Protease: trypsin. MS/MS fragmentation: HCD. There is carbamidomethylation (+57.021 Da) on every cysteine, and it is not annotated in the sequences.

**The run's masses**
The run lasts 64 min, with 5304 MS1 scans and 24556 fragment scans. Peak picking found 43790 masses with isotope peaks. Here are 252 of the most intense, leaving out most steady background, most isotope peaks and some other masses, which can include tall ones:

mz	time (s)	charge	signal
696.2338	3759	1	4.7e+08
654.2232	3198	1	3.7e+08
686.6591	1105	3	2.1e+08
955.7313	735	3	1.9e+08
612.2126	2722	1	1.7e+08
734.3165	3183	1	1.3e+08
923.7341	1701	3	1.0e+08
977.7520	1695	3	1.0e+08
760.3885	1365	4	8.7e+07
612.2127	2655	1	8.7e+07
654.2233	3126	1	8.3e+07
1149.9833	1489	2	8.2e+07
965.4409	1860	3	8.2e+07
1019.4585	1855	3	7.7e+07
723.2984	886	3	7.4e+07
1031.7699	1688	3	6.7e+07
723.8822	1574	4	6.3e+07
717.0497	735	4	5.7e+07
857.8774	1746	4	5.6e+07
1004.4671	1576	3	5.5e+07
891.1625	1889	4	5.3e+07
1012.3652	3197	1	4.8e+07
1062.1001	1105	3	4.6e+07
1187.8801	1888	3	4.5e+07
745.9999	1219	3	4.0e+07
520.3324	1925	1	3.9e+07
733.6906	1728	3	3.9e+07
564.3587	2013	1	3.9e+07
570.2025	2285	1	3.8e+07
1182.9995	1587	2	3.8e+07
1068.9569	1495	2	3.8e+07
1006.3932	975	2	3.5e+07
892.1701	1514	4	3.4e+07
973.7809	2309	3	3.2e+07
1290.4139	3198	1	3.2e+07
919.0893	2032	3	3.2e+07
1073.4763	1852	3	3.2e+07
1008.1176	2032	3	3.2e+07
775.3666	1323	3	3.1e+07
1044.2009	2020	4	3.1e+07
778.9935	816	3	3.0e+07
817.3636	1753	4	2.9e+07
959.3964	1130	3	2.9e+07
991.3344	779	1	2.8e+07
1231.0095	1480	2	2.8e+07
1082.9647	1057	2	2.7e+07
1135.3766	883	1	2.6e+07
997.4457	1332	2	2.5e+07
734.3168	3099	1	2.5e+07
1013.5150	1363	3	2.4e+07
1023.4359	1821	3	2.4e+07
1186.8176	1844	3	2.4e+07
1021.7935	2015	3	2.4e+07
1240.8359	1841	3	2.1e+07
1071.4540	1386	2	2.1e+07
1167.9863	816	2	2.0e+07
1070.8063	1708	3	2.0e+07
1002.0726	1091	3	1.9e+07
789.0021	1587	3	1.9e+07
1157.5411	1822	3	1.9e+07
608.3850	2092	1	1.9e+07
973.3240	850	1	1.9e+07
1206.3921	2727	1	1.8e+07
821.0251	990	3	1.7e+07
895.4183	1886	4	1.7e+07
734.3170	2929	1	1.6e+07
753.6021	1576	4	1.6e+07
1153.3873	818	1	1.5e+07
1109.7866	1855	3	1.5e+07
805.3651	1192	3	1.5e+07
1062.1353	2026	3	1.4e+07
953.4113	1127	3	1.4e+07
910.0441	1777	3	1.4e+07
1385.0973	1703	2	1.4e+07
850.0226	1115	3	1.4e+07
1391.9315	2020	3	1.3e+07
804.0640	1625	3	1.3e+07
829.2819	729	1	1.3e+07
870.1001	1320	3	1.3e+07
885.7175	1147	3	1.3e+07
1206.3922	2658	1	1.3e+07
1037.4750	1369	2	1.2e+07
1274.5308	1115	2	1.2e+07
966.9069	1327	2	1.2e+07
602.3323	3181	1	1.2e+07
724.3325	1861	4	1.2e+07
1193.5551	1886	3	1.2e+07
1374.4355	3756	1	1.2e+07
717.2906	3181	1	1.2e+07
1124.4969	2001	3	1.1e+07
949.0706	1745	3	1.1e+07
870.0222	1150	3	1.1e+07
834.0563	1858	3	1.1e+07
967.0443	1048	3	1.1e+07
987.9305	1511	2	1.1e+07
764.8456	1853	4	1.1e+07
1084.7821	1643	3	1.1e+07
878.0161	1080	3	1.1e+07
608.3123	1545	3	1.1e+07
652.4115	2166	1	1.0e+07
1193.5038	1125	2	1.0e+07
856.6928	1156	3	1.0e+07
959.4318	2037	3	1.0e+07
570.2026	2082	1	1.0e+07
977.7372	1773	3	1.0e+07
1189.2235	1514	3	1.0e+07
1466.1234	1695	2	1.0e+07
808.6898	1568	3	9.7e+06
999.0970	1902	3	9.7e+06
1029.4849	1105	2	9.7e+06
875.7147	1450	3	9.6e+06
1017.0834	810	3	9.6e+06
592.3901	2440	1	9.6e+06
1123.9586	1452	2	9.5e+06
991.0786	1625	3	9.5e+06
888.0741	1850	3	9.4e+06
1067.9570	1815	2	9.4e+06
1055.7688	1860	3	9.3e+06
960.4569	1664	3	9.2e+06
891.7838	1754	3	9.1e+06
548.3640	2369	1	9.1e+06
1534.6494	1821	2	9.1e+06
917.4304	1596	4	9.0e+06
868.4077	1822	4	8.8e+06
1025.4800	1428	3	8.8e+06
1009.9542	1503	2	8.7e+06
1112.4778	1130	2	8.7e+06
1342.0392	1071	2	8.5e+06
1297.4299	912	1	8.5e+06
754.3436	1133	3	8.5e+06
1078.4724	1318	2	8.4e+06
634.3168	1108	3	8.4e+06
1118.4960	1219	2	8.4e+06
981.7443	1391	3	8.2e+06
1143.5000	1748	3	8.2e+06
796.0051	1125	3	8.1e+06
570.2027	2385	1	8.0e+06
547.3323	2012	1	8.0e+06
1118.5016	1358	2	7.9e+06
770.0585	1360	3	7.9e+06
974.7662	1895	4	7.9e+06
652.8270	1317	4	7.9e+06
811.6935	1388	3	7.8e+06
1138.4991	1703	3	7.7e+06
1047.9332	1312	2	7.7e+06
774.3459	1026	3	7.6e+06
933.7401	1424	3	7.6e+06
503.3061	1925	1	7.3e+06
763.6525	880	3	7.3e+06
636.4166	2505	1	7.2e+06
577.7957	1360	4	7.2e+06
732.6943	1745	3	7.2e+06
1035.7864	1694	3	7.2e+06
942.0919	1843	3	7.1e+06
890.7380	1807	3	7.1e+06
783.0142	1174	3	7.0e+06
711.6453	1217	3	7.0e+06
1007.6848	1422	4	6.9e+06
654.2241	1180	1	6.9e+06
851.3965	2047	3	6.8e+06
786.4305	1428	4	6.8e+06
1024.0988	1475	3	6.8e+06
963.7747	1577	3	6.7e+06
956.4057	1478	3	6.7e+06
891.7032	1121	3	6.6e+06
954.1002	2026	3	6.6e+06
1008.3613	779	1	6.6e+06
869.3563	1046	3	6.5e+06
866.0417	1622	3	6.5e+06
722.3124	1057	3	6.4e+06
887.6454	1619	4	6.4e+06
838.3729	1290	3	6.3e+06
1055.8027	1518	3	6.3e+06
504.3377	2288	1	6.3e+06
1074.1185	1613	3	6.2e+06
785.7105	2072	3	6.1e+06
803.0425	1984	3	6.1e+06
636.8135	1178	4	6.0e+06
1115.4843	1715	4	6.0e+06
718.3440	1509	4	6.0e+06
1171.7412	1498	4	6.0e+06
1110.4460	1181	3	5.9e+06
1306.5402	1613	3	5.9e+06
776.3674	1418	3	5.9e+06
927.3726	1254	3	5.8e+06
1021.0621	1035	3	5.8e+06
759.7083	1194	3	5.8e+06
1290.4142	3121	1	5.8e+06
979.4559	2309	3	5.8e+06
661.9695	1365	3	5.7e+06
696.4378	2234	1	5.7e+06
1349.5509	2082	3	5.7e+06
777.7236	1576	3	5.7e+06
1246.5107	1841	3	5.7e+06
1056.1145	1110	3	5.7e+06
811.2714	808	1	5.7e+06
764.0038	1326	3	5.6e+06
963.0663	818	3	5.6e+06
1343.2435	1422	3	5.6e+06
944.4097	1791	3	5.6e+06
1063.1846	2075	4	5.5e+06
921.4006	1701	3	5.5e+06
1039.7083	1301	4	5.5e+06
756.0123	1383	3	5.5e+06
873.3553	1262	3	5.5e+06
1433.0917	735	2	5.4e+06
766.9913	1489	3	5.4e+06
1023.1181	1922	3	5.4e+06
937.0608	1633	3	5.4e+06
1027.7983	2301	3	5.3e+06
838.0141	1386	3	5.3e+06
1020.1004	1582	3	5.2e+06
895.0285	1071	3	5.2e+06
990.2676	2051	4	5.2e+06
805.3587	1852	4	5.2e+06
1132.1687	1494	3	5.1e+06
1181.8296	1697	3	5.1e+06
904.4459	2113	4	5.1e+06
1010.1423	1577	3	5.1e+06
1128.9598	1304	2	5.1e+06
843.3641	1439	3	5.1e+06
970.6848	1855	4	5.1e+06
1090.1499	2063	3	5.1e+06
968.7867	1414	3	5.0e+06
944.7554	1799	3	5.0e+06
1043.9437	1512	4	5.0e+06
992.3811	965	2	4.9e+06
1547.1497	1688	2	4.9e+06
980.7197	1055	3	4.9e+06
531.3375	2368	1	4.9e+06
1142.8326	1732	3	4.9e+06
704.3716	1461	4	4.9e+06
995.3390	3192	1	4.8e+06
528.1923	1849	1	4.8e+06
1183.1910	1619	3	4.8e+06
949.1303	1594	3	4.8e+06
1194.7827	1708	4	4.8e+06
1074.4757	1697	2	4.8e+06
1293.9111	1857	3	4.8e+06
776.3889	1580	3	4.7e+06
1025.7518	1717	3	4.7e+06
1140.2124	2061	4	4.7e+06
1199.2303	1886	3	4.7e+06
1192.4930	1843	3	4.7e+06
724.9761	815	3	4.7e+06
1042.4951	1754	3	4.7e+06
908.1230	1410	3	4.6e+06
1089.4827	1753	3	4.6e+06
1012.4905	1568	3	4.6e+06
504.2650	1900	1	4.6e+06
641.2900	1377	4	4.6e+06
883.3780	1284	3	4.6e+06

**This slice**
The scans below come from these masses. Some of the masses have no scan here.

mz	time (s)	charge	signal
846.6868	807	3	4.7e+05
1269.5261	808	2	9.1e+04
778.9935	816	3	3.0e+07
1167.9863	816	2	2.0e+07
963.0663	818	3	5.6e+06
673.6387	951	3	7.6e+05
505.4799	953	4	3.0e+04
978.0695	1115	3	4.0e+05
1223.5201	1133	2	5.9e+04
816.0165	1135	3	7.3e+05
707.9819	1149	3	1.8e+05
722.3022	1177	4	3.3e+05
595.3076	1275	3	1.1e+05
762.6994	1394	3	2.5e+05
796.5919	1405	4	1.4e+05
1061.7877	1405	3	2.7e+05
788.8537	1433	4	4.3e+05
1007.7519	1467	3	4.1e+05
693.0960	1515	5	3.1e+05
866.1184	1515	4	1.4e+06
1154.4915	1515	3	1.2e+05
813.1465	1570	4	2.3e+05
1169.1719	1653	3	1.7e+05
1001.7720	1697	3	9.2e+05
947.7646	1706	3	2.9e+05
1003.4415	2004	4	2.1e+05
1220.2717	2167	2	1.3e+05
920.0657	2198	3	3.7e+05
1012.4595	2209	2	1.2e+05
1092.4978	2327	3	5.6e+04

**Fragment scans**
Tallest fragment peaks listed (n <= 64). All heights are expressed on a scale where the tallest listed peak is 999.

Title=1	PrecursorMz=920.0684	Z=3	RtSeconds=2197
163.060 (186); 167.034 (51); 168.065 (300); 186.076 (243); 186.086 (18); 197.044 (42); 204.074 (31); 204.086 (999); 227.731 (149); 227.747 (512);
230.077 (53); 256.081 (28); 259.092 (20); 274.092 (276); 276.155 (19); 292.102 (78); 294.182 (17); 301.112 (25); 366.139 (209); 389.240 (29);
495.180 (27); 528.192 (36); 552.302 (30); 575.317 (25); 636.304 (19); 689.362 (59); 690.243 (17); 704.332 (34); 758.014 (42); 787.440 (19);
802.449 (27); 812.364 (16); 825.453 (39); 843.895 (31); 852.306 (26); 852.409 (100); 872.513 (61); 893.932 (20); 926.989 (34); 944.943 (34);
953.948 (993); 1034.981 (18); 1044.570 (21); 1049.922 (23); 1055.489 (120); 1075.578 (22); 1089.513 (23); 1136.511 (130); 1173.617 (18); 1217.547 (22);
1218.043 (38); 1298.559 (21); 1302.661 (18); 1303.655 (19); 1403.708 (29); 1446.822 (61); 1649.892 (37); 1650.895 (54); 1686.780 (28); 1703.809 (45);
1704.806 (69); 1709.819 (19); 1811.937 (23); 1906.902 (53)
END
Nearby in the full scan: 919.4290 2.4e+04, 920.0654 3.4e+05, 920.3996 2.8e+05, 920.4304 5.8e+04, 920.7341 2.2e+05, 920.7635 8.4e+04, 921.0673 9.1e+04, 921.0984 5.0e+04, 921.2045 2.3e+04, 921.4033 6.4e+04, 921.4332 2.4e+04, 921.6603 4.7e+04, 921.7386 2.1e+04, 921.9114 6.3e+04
Peak assignments: oxonium HexNAc 204.086; Y1 2+ 953.948; oxonium HexNAc-2H2O 168.065; oxonium HexNAc-H2O 186.076; oxonium HexHexNAc 366.139; Y3 2+ 1136.511; Y2 2+ 1055.489; Y0 2+ 852.409; Y0 isotope 1704.806; y5 689.362; b2 230.077; Y1 1906.902; Y0 1703.809; Y3 3+ 758.014; Y4 2+ isotope 1218.043; oxonium Hex2HexNAc 528.192; y4 552.302; y3 389.240; y11 1403.708; y6 802.449; b3 301.112; Y4 2+ 1217.547; b11-NH3 1298.559; y8 1044.570; EE internal 259.092; y10 isotope 1303.655; Y1 3+ 636.304; y2 276.155; y10 1302.661; y9 1173.617; NA internal 186.086
Call: DNATEEEILHYLEK carrying about 1054 Da of N-glycan of unsettled composition
Probability: 0.90

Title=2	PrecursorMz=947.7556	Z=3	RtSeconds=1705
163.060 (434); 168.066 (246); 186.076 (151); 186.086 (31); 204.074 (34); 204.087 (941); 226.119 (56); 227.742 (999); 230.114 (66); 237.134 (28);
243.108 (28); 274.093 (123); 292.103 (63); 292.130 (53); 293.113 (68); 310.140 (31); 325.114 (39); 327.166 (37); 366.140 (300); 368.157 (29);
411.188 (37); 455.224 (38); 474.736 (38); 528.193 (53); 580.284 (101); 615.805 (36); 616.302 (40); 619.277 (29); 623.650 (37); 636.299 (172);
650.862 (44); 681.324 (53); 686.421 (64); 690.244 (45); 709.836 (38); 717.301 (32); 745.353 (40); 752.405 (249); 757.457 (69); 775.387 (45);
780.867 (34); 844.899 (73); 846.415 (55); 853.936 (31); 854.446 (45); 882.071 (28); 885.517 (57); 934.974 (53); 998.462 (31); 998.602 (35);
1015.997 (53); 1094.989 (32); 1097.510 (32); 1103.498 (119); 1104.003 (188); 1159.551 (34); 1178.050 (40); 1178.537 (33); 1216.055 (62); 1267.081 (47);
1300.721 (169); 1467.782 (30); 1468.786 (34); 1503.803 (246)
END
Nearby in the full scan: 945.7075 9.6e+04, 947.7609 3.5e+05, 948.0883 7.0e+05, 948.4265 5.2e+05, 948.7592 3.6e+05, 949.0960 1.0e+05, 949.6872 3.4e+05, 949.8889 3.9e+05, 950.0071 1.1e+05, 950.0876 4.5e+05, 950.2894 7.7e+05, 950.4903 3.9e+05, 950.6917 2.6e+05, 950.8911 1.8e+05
Peak assignments: oxonium HexNAc 204.087; oxonium HexHexNAc 366.140; Y1 2+ 752.405; oxonium HexNAc-2H2O 168.066; Y1 1503.803; Y0 1300.721; oxonium HexNAc-H2O 186.076; y8 757.457; y7 686.421; y9 885.517; Y3 2+ 934.974; Y4 2+ 1015.997; oxonium Hex2HexNAc 528.193; Y0 2+ 650.862; Y3 3+ 623.650; y10 998.602; Y2 2+ 853.936; AN internal 186.086
Call: NSTIQAANLAGLK carrying about 1541 Da of N-glycan of unsettled composition
Probability: 0.90

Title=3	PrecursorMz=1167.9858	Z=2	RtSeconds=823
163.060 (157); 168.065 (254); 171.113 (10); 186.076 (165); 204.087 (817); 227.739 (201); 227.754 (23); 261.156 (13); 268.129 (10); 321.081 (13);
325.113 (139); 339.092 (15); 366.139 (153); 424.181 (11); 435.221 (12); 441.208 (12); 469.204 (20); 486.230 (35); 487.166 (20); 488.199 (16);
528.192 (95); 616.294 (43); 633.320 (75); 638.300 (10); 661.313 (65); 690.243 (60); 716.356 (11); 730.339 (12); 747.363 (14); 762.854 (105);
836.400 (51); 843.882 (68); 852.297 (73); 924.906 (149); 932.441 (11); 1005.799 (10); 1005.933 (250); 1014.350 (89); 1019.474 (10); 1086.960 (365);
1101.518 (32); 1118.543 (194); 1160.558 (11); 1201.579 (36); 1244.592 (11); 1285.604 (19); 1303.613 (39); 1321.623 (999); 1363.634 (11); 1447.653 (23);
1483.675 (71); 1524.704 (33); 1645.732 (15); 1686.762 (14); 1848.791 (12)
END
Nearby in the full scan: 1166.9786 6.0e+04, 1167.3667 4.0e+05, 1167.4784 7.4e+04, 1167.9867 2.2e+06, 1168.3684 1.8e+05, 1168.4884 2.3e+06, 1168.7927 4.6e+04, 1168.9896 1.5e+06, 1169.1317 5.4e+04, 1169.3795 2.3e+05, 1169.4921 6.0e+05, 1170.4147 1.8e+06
Peak assignments: Y1 1321.623; oxonium HexNAc 204.087; oxonium HexNAc-2H2O 168.065; Y5 2+ 1005.933; Y0 1118.543; oxonium HexNAc-H2O 186.076; oxonium HexHexNAc 366.139; Y4 2+ 924.906; Y2 2+ 762.854; oxonium Hex2HexNAc 528.192; y6 633.320; Y3 2+ 843.882; Y1 2+ 661.313; y6-NH3 616.294; b5 486.230; Y2 1524.704; b5-NH3 469.204; Y3 1686.762; y7 747.363; y2 261.156; Y4 1848.791; QNPT internal 441.208; y4 435.221; y7-NH3 730.339; y9 932.441; y10 1019.474
Call: VSGQNPTSSN(HexNAc2Hex5)K
Probability: 0.90

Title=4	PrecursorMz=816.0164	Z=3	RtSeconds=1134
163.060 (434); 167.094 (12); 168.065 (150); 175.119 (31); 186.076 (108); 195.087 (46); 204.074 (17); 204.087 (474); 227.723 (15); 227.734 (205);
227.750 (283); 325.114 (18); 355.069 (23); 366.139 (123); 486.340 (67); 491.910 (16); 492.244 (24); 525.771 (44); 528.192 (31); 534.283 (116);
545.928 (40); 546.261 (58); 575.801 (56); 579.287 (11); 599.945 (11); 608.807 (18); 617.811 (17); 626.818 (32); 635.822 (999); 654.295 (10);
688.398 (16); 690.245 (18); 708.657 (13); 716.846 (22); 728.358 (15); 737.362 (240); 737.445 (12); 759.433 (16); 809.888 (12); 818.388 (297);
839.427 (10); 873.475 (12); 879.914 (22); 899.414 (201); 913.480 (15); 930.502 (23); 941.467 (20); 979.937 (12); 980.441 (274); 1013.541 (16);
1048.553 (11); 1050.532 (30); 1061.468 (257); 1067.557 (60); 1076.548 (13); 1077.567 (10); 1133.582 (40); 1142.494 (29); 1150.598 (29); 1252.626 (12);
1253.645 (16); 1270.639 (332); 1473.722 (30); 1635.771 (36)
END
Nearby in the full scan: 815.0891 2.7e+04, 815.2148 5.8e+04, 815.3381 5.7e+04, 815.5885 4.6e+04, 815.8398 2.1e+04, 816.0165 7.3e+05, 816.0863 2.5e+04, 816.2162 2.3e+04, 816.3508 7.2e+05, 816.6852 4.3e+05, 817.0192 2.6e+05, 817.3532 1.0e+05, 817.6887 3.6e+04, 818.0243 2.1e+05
Peak assignments: Y1 2+ 635.822; oxonium HexNAc 204.087; Y1 1270.639; Y3 2+ 818.388; Y5 2+ 980.441; Y2 2+ 737.362; Y4 2+ 899.414; oxonium HexNAc-2H2O 168.065; oxonium HexHexNAc 366.139; Y0 2+ 534.283; oxonium HexNAc-H2O 186.076; y4 486.340; Y0 1067.557; Y3 3+ isotope 546.261; b2 195.087; Y3 3+ 545.928; Y3 1635.771; y1 175.119; oxonium Hex2HexNAc 528.192; Y2 1473.722; Y2 3+ isotope 492.244; y9 930.502; Y2 3+ 491.910; y6 688.398; y7 759.433; y9-NH3 913.480; a2 167.094; y8 873.475; Y4 3+ 599.945
Call: HGN(HexNAc2Hex6)ASDVVLR
Probability: 0.90

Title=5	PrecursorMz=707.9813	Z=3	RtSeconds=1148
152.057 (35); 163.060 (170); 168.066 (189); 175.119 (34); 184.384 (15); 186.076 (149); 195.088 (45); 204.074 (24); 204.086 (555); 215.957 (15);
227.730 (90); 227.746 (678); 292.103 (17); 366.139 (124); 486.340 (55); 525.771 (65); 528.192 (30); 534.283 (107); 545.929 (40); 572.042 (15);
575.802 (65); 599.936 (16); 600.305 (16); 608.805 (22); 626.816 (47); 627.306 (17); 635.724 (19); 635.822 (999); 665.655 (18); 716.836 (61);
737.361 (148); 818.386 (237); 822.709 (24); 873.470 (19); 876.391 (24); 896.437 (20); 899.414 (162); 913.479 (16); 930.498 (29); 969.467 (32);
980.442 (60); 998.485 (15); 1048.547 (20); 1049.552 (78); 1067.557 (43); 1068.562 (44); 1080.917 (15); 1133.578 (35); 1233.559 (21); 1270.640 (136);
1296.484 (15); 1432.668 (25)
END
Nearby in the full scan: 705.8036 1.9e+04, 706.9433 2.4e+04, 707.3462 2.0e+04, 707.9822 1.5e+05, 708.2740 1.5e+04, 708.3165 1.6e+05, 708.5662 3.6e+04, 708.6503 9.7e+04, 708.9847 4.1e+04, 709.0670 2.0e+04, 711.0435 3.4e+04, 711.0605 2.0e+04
Peak assignments: Y1 2+ 635.822; oxonium HexNAc 204.086; Y3 2+ 818.386; oxonium HexNAc-2H2O 168.066; Y4 2+ 899.414; oxonium HexNAc-H2O 186.076; Y2 2+ 737.361; Y1 1270.640; oxonium HexHexNAc 366.139; Y0 2+ 534.283; Y5 2+ 980.442; y4 486.340; b2 195.088; Y0 isotope 1068.562; Y0 1067.557; Y3 3+ 545.929; y1 175.119; oxonium Hex2HexNAc 528.192; y9 930.498; b3-NH3 292.103; y9-NH3 913.479
Call: HGNASDVVLR with an N-glycan of about 1054 Da, composition not settled
Probability: 0.90

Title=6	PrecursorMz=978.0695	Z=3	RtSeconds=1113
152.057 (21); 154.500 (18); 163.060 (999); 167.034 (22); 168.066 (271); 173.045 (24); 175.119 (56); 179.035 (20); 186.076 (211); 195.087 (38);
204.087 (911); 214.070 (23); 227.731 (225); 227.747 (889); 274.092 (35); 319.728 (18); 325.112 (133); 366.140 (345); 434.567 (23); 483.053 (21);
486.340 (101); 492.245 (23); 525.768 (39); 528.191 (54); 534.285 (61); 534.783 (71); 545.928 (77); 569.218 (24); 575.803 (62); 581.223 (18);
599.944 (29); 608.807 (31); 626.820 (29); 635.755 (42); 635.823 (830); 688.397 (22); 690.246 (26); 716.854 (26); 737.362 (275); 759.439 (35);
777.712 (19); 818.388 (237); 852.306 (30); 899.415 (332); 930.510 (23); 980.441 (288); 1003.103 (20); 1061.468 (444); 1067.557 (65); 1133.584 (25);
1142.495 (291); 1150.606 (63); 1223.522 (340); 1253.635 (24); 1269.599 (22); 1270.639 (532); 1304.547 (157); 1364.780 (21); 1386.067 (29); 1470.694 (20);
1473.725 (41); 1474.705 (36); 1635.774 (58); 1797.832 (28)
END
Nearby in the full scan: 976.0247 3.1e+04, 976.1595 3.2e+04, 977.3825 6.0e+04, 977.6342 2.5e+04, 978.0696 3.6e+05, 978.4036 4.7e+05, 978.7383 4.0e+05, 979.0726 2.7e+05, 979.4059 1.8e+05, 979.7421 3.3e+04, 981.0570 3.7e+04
Peak assignments: oxonium HexNAc 204.087; Y1 2+ 635.823; Y1 1270.639; oxonium HexHexNAc 366.140; Y4 2+ 899.415; Y5 2+ 980.441; Y2 2+ 737.362; oxonium HexNAc-2H2O 168.066; Y3 2+ 818.388; oxonium HexNAc-H2O 186.076; y4 486.340; Y3 3+ 545.928; Y0 2+ isotope 534.783; Y0 1067.557; Y0 2+ 534.285; Y3 1635.774; y1 175.119; oxonium Hex2HexNAc 528.191; Y2 1473.725; b2 195.087; y7 759.439; Y4 3+ 599.944; Y4 1797.832; y9 930.510; y6 688.397
Call: HGN(HexNAc2Hex9)ASDVVLR
Probability: 0.90

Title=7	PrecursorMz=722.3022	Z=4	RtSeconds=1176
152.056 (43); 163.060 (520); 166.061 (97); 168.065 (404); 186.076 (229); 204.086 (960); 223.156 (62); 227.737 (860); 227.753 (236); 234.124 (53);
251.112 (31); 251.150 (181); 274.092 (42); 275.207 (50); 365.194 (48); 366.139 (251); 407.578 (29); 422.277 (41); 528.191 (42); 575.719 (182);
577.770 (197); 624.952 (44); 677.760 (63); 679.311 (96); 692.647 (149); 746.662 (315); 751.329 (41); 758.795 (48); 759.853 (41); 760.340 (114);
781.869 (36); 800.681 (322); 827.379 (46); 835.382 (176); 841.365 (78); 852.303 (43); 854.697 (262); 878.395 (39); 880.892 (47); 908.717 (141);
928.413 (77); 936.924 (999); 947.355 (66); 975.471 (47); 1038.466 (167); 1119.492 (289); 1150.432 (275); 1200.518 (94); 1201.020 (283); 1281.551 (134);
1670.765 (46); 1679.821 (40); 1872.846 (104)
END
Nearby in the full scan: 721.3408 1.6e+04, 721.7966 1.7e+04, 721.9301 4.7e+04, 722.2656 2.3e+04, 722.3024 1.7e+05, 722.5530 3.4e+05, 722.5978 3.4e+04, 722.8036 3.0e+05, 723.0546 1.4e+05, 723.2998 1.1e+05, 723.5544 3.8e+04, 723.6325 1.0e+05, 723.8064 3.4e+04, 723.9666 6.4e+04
Peak assignments: Y1 2+ 936.924; oxonium HexNAc 204.086; oxonium HexNAc-2H2O 168.065; Y4 3+ 800.681; Y3 3+ 746.662; Y3 2+ 1119.492; Y5 3+ 854.697; oxonium HexHexNAc 366.139; oxonium HexNAc-H2O 186.076; b2 251.150; Y0 2+ 835.382; Y2 2+ 1038.466; Y2 3+ 692.647; Y5 2+ 1281.551; Y1 1872.846; Y4 2+ 1200.518; a2 223.156; y2 275.207; b3 365.194; y7 975.471; Y1 3+ 624.952; oxonium Hex2HexNAc 528.191; y3 422.277
Call: LHNDN(HexNAc2Hex5)TTCYEFKK
Probability: 0.90

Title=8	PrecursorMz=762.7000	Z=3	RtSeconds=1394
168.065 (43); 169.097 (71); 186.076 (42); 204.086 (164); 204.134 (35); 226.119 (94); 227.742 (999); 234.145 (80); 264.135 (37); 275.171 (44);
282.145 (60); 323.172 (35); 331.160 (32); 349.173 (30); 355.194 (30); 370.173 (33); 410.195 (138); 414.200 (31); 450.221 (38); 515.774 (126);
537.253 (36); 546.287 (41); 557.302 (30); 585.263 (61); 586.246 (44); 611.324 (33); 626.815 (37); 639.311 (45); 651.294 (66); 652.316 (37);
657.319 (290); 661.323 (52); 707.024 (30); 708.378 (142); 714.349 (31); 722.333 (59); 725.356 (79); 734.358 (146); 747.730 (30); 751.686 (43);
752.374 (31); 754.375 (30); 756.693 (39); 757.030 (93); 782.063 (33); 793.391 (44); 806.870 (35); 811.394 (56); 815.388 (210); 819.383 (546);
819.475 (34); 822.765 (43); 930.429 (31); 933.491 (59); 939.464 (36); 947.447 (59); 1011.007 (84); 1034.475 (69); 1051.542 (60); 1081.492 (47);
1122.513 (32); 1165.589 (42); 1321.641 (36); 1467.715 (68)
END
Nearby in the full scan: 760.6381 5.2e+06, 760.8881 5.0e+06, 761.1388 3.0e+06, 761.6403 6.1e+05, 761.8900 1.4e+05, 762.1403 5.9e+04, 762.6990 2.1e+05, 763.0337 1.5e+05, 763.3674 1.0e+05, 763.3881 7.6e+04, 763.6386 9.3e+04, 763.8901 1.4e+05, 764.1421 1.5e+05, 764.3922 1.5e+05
Peak assignments: y8 819.383; b6 657.319; y16 2+ 815.388; b14 2+ 734.358; y8 2+ 410.195; PQ internal 226.119; precursor-NH3 3+ 757.030; y2 234.145; b14-H2O 2+ 725.356; PA internal 169.097; y10 1034.475; b14 1467.715; y6 651.294; b10 1051.542; PPS internal 282.145; y7 722.333; y9 947.447; b13-H2O 2+ 661.323; b6-H2O 639.311; PANSTD internal 586.246; b11 1165.589; precursor-H2O 3+ 756.693; y4 450.221; b12 2+ 626.815; PPS-H2O internal 264.135; b13-H2O 1321.641; y5 537.253; y16-NH3 2+ 806.870; PQP internal 323.172; PANS internal 370.173; b3 331.160; b4-H2O 414.200; y9-NH3 930.429; b7 754.375; y3 349.173
Call: KSDTPQPPSLNSSQPANSTDSK
Probability: 0.99

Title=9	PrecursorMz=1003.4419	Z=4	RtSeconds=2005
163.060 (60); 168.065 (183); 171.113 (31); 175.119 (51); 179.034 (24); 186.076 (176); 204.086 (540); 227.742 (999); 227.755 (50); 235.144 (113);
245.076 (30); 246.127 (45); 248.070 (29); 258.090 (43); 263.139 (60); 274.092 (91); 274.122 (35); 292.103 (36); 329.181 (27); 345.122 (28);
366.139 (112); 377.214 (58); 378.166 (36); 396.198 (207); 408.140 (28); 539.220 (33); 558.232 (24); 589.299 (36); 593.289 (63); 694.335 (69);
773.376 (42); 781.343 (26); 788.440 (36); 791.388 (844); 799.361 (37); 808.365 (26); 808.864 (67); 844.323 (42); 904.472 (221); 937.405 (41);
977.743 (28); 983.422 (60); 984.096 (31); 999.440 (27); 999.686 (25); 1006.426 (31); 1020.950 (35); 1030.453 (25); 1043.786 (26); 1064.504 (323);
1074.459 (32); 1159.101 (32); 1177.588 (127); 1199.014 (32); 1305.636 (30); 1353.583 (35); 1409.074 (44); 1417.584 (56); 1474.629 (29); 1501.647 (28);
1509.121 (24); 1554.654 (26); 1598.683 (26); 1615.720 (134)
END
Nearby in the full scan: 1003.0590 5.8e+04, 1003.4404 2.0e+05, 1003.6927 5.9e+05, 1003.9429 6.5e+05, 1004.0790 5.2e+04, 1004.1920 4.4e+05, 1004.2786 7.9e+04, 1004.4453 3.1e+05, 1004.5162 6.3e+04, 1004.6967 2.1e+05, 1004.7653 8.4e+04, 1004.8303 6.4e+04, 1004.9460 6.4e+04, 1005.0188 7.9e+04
Peak assignments: y7 791.388; y9 1064.504; y8 904.472; y7 2+ 396.198; b14 1615.720; y10 1177.588; a2 235.144; y6 694.335; y5 593.289; b2 263.139; y3 377.214; b25 2+ 1417.584; y1 175.119; LC-CO internal 246.127; b25-NH3 2+ 1409.074; PC internal 258.090; y7-H2O 773.376; b14-H2O 2+ 799.361; b3 378.166; y10 2+ 589.299; LC internal 274.122; b18-H2O 2+ 1020.950; y11 1305.636; DE internal 245.076; CS internal 248.070; YDE internal 408.140; PCS internal 345.122; SIQ internal 329.181; b14-NH3 1598.683; b14 2+ 808.365; PCSVN internal 558.232
Call: VYDESIQLEHEGTNPCSVNNGDCSQLCLPTSETTR
Probability: 0.90

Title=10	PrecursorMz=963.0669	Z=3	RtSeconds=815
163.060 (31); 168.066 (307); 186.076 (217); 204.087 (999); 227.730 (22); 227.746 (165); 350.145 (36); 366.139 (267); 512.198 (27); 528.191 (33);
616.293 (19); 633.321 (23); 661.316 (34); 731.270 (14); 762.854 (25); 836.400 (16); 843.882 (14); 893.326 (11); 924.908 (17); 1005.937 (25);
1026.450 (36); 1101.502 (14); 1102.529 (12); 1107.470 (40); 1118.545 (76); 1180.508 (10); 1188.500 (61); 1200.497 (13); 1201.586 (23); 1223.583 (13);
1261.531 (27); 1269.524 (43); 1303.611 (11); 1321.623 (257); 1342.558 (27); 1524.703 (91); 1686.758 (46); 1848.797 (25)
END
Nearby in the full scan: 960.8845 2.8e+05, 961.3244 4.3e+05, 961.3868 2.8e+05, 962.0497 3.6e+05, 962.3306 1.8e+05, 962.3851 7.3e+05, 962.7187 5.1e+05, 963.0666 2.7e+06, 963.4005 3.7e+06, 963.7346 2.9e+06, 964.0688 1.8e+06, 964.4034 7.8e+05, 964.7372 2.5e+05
Peak assignments: nothing assigned
Call: none found

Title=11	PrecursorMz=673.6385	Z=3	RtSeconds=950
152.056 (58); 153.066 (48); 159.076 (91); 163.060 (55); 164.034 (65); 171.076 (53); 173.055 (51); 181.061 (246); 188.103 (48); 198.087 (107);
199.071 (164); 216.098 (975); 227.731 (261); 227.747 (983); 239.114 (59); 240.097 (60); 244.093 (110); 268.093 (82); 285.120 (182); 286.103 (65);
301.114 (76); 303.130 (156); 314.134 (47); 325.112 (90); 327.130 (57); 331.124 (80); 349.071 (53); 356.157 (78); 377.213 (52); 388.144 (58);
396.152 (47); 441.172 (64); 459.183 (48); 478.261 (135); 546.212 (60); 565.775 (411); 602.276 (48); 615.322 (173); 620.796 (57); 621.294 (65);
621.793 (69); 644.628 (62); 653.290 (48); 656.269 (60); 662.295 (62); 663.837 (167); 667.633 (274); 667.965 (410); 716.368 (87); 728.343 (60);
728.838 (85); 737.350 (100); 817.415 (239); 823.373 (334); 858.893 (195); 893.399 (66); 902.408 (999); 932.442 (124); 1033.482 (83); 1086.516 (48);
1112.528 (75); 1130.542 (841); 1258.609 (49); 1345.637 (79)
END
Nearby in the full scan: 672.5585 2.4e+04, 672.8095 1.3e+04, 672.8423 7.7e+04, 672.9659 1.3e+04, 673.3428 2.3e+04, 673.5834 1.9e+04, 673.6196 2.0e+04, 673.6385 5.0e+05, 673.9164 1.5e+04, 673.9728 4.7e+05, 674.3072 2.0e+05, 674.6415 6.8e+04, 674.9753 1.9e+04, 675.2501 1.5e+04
Peak assignments: y17 2+ 902.408; b2 216.098; y10 1130.542; y10 2+ 565.775; precursor-NH3 3+ 667.965; y15 2+ 823.373; precursor-H2O 3+ 667.633; y7 817.415; y16 2+ 858.893; b3-H2O 285.120; y5 615.322; b2-NH3 199.071; b3 303.130; y4 478.261; y8 932.442; DQ internal 244.093; b2-H2O 198.087; y13 2+ 737.350; SA internal 159.076; y6 716.368; y13-NH3 2+ 728.838; y9 1033.482; DQS internal 331.124; y12 1345.637; b4-H2O 356.157; GDQ internal 301.114; y10-H2O 1112.528; y11-NH3 2+ isotope 621.793; y17-H2O 2+ 893.399; y11-NH3 2+ 621.294; b3-NH3 286.103; y18 3+ 644.628; b6 546.212; y13-H2O 2+ 728.343; b7-H2O 656.269; TH internal 239.114; GDQS internal 388.144; y11-H2O 2+ 620.796; y3 377.213; GD internal 173.055; y11 1258.609; a2 188.103; DQSQ internal 459.183; PTDTTH internal 653.290; PTD internal 314.134
Call: SQSAGDQSQPTDTTHTTTR
Probability: 0.99

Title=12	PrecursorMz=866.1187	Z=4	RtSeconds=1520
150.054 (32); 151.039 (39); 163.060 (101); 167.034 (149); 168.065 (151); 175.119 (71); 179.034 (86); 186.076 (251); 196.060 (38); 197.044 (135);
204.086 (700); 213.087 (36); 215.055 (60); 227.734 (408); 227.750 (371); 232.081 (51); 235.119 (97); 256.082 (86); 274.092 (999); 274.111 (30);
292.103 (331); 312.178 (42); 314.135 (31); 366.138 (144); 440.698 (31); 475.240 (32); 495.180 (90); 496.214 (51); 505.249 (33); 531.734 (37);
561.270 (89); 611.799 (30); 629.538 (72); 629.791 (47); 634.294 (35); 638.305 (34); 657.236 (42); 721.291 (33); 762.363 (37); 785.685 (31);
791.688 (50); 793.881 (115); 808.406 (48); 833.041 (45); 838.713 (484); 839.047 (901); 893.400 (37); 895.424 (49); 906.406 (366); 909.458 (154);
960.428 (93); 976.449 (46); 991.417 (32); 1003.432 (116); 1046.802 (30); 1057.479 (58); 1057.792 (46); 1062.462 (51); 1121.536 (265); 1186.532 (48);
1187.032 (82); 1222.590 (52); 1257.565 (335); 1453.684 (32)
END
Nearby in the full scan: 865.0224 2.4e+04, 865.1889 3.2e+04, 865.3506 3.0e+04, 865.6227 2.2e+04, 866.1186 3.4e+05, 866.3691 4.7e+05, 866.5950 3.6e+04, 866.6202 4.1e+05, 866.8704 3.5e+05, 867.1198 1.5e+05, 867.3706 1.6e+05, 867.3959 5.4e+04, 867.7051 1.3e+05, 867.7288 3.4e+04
Peak assignments: oxonium NeuAc-H2O 274.092; Y0 3+ isotope 839.047; oxonium HexNAc 204.086; Y0 3+ 838.713; Y1 3+ 906.406; Y0 2+ 1257.565; oxonium NeuAc 292.103; y9 1121.536; oxonium HexNAc-H2O 186.076; y7 909.458; oxonium HexNAc-2H2O 168.065; oxonium HexHexNAc 366.138; PH internal 235.119; y9 2+ 561.270; y20 2+ isotope 1187.032; y1 175.119; y10 1222.590; b9 2+ 496.214; b10 1062.462; y6 808.406; y20 2+ 1186.532; oxonium HexHexNAcNeuAc 657.236; y2 312.178; y13 2+ 762.363; b10 2+ 531.734; PD internal 213.087; b6 634.294; y4 638.305; PHQEDN internal 721.291; b5 505.249; b9 991.417; y3 475.240; TPD internal 314.135; y10 2+ 611.799
Call: AAPHQEDNQATETPDTGLYYHR + O-linked sugar of composition HexNAc1Hex1NeuAc2 (+947.323 Da) (site open)
Probability: 0.90

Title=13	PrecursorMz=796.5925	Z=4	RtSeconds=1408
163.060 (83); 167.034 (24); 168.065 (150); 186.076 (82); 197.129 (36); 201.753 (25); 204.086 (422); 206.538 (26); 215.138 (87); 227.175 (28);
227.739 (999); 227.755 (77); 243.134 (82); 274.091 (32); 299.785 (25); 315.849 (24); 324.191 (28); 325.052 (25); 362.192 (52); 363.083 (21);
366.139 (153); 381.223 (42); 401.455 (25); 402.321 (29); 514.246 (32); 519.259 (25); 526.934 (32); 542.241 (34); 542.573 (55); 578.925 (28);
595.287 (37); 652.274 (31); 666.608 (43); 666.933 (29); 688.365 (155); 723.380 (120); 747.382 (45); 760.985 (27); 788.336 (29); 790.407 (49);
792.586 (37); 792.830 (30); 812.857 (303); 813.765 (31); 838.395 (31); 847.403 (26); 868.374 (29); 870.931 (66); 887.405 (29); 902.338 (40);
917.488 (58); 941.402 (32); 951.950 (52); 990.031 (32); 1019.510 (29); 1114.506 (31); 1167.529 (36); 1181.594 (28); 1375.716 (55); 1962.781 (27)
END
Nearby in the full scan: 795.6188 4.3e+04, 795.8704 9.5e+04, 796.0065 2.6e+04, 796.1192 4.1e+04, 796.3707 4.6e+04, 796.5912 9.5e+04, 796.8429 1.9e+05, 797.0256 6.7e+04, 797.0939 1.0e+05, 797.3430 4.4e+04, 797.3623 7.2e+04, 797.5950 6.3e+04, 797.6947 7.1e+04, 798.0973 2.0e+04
Peak assignments: y16 2+ 812.857; y7 723.380; a2 215.138; b2 243.134; y16 3+ isotope 542.573; y7 2+ 362.192; y3 381.223; y11 1167.529; y16 3+ 542.241; b5 514.246; y18 2+ 941.402; y8 838.395; b9 887.405; y17-NH3 2+ 868.374; b3-H2O 324.191
Call: ELVGDTGSQEGDNEQPSGSEAEEDPSASPHK
Probability: 0.90

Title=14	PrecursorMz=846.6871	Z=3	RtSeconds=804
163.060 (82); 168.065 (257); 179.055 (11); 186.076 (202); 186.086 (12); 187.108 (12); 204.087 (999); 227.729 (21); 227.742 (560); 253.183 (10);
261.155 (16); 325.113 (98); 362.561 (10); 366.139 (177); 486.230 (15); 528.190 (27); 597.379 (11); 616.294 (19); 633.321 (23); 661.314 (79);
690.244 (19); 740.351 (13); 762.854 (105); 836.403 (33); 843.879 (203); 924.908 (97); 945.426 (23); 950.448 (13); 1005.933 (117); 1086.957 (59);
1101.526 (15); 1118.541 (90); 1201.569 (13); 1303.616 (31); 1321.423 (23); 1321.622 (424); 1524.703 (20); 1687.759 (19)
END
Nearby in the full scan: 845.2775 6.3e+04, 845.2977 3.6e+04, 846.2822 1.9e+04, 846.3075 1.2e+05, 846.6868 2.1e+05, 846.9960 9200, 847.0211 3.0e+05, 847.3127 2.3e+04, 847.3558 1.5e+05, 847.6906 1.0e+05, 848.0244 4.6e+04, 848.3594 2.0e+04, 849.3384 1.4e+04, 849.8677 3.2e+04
Peak assignments: oxonium HexNAc 204.087; Y1 1321.622; oxonium HexNAc-2H2O 168.065; Y3 2+ 843.879; oxonium HexNAc-H2O 186.076; oxonium HexHexNAc 366.139; Y5 2+ 1005.933; Y2 2+ 762.854; Y4 2+ 924.908; Y0 1118.541; Y1 2+ 661.314; oxonium Hex2HexNAc 528.190; y6 633.321; Y2 1524.703; y6-NH3 616.294; y2 261.155; b5 486.230; b2 187.108; GQ internal 186.086
Call: VSGQNPTSSN(HexNAc3Hex5)K
Probability: 0.90

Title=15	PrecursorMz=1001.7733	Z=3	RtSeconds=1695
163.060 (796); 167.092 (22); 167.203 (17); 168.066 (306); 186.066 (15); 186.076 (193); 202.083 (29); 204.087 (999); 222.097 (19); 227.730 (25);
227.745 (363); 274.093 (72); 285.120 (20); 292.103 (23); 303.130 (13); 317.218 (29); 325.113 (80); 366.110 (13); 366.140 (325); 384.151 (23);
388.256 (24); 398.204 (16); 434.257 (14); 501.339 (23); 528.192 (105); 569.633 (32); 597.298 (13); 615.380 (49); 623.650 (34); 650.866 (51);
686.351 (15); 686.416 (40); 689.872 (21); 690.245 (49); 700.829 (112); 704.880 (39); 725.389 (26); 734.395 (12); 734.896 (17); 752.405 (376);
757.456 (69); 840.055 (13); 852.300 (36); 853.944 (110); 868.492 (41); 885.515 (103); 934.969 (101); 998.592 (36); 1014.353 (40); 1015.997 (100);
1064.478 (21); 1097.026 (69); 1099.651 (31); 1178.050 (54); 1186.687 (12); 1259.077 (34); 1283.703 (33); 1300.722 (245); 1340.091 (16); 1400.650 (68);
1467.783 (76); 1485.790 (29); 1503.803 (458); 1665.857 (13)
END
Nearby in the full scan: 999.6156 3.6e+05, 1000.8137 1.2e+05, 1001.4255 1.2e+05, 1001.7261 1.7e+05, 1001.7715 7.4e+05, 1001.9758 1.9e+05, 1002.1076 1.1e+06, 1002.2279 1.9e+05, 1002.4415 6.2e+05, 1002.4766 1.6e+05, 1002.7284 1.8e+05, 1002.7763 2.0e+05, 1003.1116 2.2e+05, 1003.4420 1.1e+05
Peak assignments: oxonium HexNAc 204.087; Y1 1503.803; Y1 2+ 752.405; oxonium HexHexNAc 366.140; oxonium HexNAc-2H2O 168.066; Y0 1300.722; oxonium HexNAc-H2O 186.076; Y2 2+ 853.944; oxonium Hex2HexNAc 528.192; y9 885.515; Y3 2+ 934.969; Y4 2+ 1015.997; Y5 2+ 1097.026; y8 757.456; Y0 2+ 650.866; y6 615.380; y9-NH3 868.492; y7 686.416; y10 998.592; Y3 3+ 623.650; Y2 3+ 569.633; y11 1099.651; b2 202.083; y3 317.218; y4 388.256; y5 501.339; b3-H2O 285.120; b4-H2O 398.204; b7 686.351; b6-H2O 597.298; b3 303.130; y12 1186.687
Call: NSTIQAANLAGLK with an N-glycan of about 1703 Da, composition not settled
Probability: 0.90

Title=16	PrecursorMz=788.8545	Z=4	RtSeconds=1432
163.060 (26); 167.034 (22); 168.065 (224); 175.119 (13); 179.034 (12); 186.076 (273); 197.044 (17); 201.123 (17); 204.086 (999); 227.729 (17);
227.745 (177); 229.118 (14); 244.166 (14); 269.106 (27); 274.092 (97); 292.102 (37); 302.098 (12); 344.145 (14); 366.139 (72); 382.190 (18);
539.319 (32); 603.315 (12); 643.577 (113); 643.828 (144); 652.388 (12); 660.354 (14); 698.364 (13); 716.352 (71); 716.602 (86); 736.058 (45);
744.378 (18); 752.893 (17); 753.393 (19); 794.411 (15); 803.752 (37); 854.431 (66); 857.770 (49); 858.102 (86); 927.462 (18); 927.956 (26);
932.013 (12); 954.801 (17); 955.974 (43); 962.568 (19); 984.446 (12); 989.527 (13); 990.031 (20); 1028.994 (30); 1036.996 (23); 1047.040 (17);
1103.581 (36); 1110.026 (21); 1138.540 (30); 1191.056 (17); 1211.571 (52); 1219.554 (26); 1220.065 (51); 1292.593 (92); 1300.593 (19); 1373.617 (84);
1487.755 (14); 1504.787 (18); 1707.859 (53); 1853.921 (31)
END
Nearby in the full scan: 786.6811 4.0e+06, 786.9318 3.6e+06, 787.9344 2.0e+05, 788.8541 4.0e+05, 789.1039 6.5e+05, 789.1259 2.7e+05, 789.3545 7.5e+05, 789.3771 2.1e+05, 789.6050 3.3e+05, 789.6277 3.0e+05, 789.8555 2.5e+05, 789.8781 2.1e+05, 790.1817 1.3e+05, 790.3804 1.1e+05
Peak assignments: oxonium HexNAc 204.086; oxonium HexNAc-H2O 186.076; oxonium HexNAc-2H2O 168.065; oxonium HexHexNAc 366.139; Y1 2+ 854.431; Y1 1707.859; Y2 2+ 955.974; Y1+Fuc 1853.921; Y2+Fuc 2+ 1028.994; b2 269.106; Y1+Fuc 2+ isotope 927.956; Y3 2+ 1036.996; Y0 2+ isotope 753.393; b3 382.190; Y0 1504.787; Y1+Fuc 2+ 927.462; Y0 2+ 752.893; y1 175.119; y5 652.388
Call: MHLNGSNVQVLHR, glycosylated (about 1648 Da of glycan, composition uncertain)
Probability: 0.90

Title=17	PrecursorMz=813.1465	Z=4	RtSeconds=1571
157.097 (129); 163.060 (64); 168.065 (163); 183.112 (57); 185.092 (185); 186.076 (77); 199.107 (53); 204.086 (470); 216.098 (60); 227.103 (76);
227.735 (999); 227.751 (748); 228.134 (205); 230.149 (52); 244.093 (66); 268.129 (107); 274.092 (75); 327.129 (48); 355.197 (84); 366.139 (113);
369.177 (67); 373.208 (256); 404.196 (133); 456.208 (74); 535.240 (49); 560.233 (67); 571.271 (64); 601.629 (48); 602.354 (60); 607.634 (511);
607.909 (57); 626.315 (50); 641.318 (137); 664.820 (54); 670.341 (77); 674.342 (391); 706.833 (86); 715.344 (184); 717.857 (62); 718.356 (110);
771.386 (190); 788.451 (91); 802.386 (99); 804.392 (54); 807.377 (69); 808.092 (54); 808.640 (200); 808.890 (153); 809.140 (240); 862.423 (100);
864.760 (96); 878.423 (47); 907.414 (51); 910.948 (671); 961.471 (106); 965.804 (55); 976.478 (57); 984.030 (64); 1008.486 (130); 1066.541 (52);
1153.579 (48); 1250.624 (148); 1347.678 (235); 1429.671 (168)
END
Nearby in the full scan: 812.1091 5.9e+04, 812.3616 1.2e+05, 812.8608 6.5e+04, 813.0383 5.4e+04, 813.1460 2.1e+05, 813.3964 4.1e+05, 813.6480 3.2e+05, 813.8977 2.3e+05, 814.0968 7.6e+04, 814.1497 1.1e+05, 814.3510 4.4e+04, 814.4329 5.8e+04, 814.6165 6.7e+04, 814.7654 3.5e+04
Peak assignments: y17 2+ 910.948; y17 3+ 607.634; y12 2+ 674.342; y3 373.208; precursor-NH3 4+ isotope 809.140; y12 1347.678; b2 228.134; precursor-H2O 4+ 808.640; PS internal 185.092; b13 2+ 715.344; b13 1429.671; precursor-NH3 4+ 808.890; y11 1250.624; y18 3+ 641.318; PS-CO internal 157.097; y18 2+ 961.471; y16 2+ 862.423; y7 788.451; b13-NH3 2+ 706.833; y3-H2O 355.197; PEKTDV internal 670.341; PE internal 227.103; SPPS internal 369.177; PPSYD internal 560.233; NE internal 244.093; PEKTD internal 571.271; y13 2+ 717.857; y5 602.354; NE-CO internal 216.098; b12 2+ 664.820; TP internal 199.107; y9 1066.541; KT internal 230.149; y10 1153.579
Call: LNENSTPEKTDVTPSTTSPPSYDSVTKPEK
Probability: 0.90

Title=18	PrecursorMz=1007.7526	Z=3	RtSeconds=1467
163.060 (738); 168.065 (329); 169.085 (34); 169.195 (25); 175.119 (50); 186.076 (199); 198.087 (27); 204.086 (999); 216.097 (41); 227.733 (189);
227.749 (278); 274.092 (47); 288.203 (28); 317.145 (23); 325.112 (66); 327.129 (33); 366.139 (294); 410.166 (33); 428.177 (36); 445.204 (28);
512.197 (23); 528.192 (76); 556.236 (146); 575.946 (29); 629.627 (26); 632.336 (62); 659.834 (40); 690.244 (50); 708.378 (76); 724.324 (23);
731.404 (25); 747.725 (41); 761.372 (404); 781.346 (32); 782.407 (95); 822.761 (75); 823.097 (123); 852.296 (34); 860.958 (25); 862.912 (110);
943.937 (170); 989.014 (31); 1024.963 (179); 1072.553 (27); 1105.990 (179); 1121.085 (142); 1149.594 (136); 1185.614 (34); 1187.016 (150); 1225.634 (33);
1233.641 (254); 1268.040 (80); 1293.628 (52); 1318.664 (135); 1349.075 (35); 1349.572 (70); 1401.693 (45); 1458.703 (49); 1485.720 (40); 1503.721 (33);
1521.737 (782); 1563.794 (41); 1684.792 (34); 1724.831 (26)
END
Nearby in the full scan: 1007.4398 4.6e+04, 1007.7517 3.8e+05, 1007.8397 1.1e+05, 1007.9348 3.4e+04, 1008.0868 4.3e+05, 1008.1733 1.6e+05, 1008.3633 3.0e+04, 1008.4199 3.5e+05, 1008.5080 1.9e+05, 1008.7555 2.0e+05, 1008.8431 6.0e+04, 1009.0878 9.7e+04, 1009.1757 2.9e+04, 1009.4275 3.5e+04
Peak assignments: oxonium HexNAc 204.086; Y1 1521.737; Y1 2+ 761.372; oxonium HexNAc-2H2O 168.065; oxonium HexHexNAc 366.139; oxonium HexNAc-H2O 186.076; Y4 2+ 1024.963; Y5 2+ 1105.990; Y3 2+ 943.937; Y0 1318.664; Y2 2+ 862.912; oxonium Hex2HexNAc 528.192; y5 632.336; y1 175.119; TN internal 216.097; Y0 2+ 659.834; y2 288.203; y10-H2O 1072.553; TN-H2O internal 198.087; Y2 1724.831; Y3 3+ 629.627; y6 731.404
Call: IDSTGNVTNELR with an N-glycan of about 1703 Da, composition not settled
Probability: 0.90

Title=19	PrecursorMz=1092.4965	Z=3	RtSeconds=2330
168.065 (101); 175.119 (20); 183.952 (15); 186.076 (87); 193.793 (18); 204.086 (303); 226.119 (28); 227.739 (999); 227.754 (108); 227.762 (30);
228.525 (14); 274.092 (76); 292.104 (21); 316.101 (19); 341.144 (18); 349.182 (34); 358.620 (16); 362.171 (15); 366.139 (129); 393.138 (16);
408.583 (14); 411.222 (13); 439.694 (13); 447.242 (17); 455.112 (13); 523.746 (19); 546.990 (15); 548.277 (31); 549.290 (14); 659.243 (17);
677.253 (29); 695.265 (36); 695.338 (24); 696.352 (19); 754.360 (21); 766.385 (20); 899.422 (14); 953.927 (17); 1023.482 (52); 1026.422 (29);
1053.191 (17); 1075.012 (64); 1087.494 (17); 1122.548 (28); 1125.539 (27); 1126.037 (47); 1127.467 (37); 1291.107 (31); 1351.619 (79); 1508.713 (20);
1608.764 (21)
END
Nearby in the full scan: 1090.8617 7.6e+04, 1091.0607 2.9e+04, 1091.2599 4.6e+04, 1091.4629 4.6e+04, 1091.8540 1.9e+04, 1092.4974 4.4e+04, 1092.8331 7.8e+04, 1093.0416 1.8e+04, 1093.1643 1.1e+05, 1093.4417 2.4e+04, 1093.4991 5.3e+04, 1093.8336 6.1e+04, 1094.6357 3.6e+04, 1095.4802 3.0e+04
Peak assignments: y13 1351.619; y21 2+ 1075.012; y9 1023.482; y22 2+ isotope 1126.037; b11 1127.467; b7 695.265; y3 349.182; y5 548.277; y25 2+ 1291.107; b7-H2O 677.253; b10 1026.422; y10 1122.548; y22 2+ 1125.539; y6 695.338; y15 2+ 754.360; y16 1608.764; y1 175.119; y7 766.385; PQD internal 341.144; YTP internal 362.171
Call: STSACSTPAYTPQDSLTGVGGDVQEAFAQSSR
Probability: 0.90

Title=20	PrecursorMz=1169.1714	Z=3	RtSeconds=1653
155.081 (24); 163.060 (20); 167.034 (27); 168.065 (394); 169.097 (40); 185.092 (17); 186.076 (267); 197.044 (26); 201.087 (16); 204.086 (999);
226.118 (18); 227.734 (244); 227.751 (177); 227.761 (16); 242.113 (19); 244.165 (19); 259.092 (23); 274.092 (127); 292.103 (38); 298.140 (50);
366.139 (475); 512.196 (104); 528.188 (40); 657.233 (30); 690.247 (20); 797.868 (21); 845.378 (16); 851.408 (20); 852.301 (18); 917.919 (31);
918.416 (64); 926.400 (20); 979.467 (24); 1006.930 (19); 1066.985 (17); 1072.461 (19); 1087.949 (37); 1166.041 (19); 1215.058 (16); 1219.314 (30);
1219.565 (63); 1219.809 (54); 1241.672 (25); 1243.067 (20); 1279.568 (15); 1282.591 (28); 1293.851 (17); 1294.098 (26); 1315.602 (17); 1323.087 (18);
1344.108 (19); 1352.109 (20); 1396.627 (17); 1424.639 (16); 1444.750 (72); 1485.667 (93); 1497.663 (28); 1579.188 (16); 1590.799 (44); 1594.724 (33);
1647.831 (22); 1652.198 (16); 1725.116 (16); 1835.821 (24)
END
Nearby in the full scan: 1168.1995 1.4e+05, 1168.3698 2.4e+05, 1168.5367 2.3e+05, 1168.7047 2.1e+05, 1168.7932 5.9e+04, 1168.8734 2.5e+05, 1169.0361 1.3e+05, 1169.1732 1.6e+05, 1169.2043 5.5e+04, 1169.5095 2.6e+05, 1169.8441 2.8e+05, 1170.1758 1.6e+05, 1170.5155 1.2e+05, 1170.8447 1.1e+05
Peak assignments: nothing assigned
Call: unidentified

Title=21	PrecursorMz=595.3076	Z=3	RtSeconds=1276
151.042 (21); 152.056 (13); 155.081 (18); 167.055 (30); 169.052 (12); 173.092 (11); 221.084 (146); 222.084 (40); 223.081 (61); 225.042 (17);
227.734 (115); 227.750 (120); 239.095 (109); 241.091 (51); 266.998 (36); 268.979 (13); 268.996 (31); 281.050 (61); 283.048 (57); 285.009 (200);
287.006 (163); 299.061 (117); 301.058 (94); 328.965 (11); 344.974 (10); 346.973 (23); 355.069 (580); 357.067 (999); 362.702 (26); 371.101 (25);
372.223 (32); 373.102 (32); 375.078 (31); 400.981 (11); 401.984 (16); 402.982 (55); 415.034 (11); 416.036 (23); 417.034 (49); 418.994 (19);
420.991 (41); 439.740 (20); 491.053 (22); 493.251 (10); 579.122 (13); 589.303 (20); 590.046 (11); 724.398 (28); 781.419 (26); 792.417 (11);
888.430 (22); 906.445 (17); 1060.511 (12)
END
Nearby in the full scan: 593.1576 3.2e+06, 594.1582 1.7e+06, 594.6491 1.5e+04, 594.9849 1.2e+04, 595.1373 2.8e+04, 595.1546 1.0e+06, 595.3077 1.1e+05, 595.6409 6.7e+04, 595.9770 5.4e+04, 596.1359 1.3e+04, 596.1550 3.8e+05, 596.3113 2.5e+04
Peak assignments: y4 372.223; y8 724.398; y9 781.419; y8 2+ 362.702; b10-H2O 888.430; precursor-H2O 3+ 589.303; y10 2+ 439.740; b10 906.445; b12 1060.511; a2 173.092; y18 2+ 792.417; b5-H2O 493.251
Call: EAGPRPPGSGPGPGPTPGAK
Probability: 0.90

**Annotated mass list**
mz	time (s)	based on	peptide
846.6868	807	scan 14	VSGQNPTSSN(HexNAc3Hex5)K
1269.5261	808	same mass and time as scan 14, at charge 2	VSGQNPTSSN(HexNAc3Hex5)K
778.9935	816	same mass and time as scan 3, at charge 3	VSGQNPTSSN(HexNAc2Hex5)K
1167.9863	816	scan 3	VSGQNPTSSN(HexNAc2Hex5)K
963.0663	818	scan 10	unknown
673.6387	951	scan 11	SQSAGDQSQPTDTTHTTTR
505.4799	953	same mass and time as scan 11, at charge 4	SQSAGDQSQPTDTTHTTTR
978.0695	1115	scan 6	HGN(HexNAc2Hex9)ASDVVLR
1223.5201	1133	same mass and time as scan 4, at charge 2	HGN(HexNAc2Hex6)ASDVVLR
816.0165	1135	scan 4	HGN(HexNAc2Hex6)ASDVVLR
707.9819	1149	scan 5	HGNASDVVLR with an N-glycan of about 1054 Da, composition not settled
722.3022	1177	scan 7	LHNDN(HexNAc2Hex5)TTCYEFKK
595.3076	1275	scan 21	EAGPRPPGSGPGPGPTPGAK
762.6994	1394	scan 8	KSDTPQPPSLNSSQPANSTDSK
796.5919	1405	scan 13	ELVGDTGSQEGDNEQPSGSEAEEDPSASPHK
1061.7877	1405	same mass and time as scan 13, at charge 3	ELVGDTGSQEGDNEQPSGSEAEEDPSASPHK
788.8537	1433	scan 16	MHLNGSNVQVLHR plus an N-glycan near 1648 Da; its composition is open
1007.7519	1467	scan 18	IDSTGNVTNELR with an N-glycan of about 1703 Da, composition not settled
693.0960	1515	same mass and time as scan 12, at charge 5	AAPHQEDNQATETPDTGLYYHR with O-linked sugar of composition HexNAc1Hex1NeuAc2 (+947.323 Da); the site is not settled
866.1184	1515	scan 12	AAPHQEDNQATETPDTGLYYHR with O-linked sugar of composition HexNAc1Hex1NeuAc2 (+947.323 Da); the site is not settled
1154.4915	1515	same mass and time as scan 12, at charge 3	AAPHQEDNQATETPDTGLYYHR + O-linked sugar of composition HexNAc1Hex1NeuAc2 (+947.323 Da) (site open)
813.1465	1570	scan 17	LNENSTPEKTDVTPSTTSPPSYDSVTKPEK
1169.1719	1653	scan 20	unknown
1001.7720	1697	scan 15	NSTIQAANLAGLK plus an N-glycan near 1703 Da; its composition is open
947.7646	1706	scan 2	NSTIQAANLAGLK, glycosylated (about 1541 Da of glycan, composition uncertain)
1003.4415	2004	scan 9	VYDESIQLEHEGTNPCSVNNGDCSQLCLPTSETTR
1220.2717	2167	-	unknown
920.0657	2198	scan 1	DNATEEEILHYLEK carrying about 1054 Da of N-glycan of unsettled composition
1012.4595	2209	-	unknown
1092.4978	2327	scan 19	STSACSTPAYTPQDSLTGVGGDVQEAFAQSSR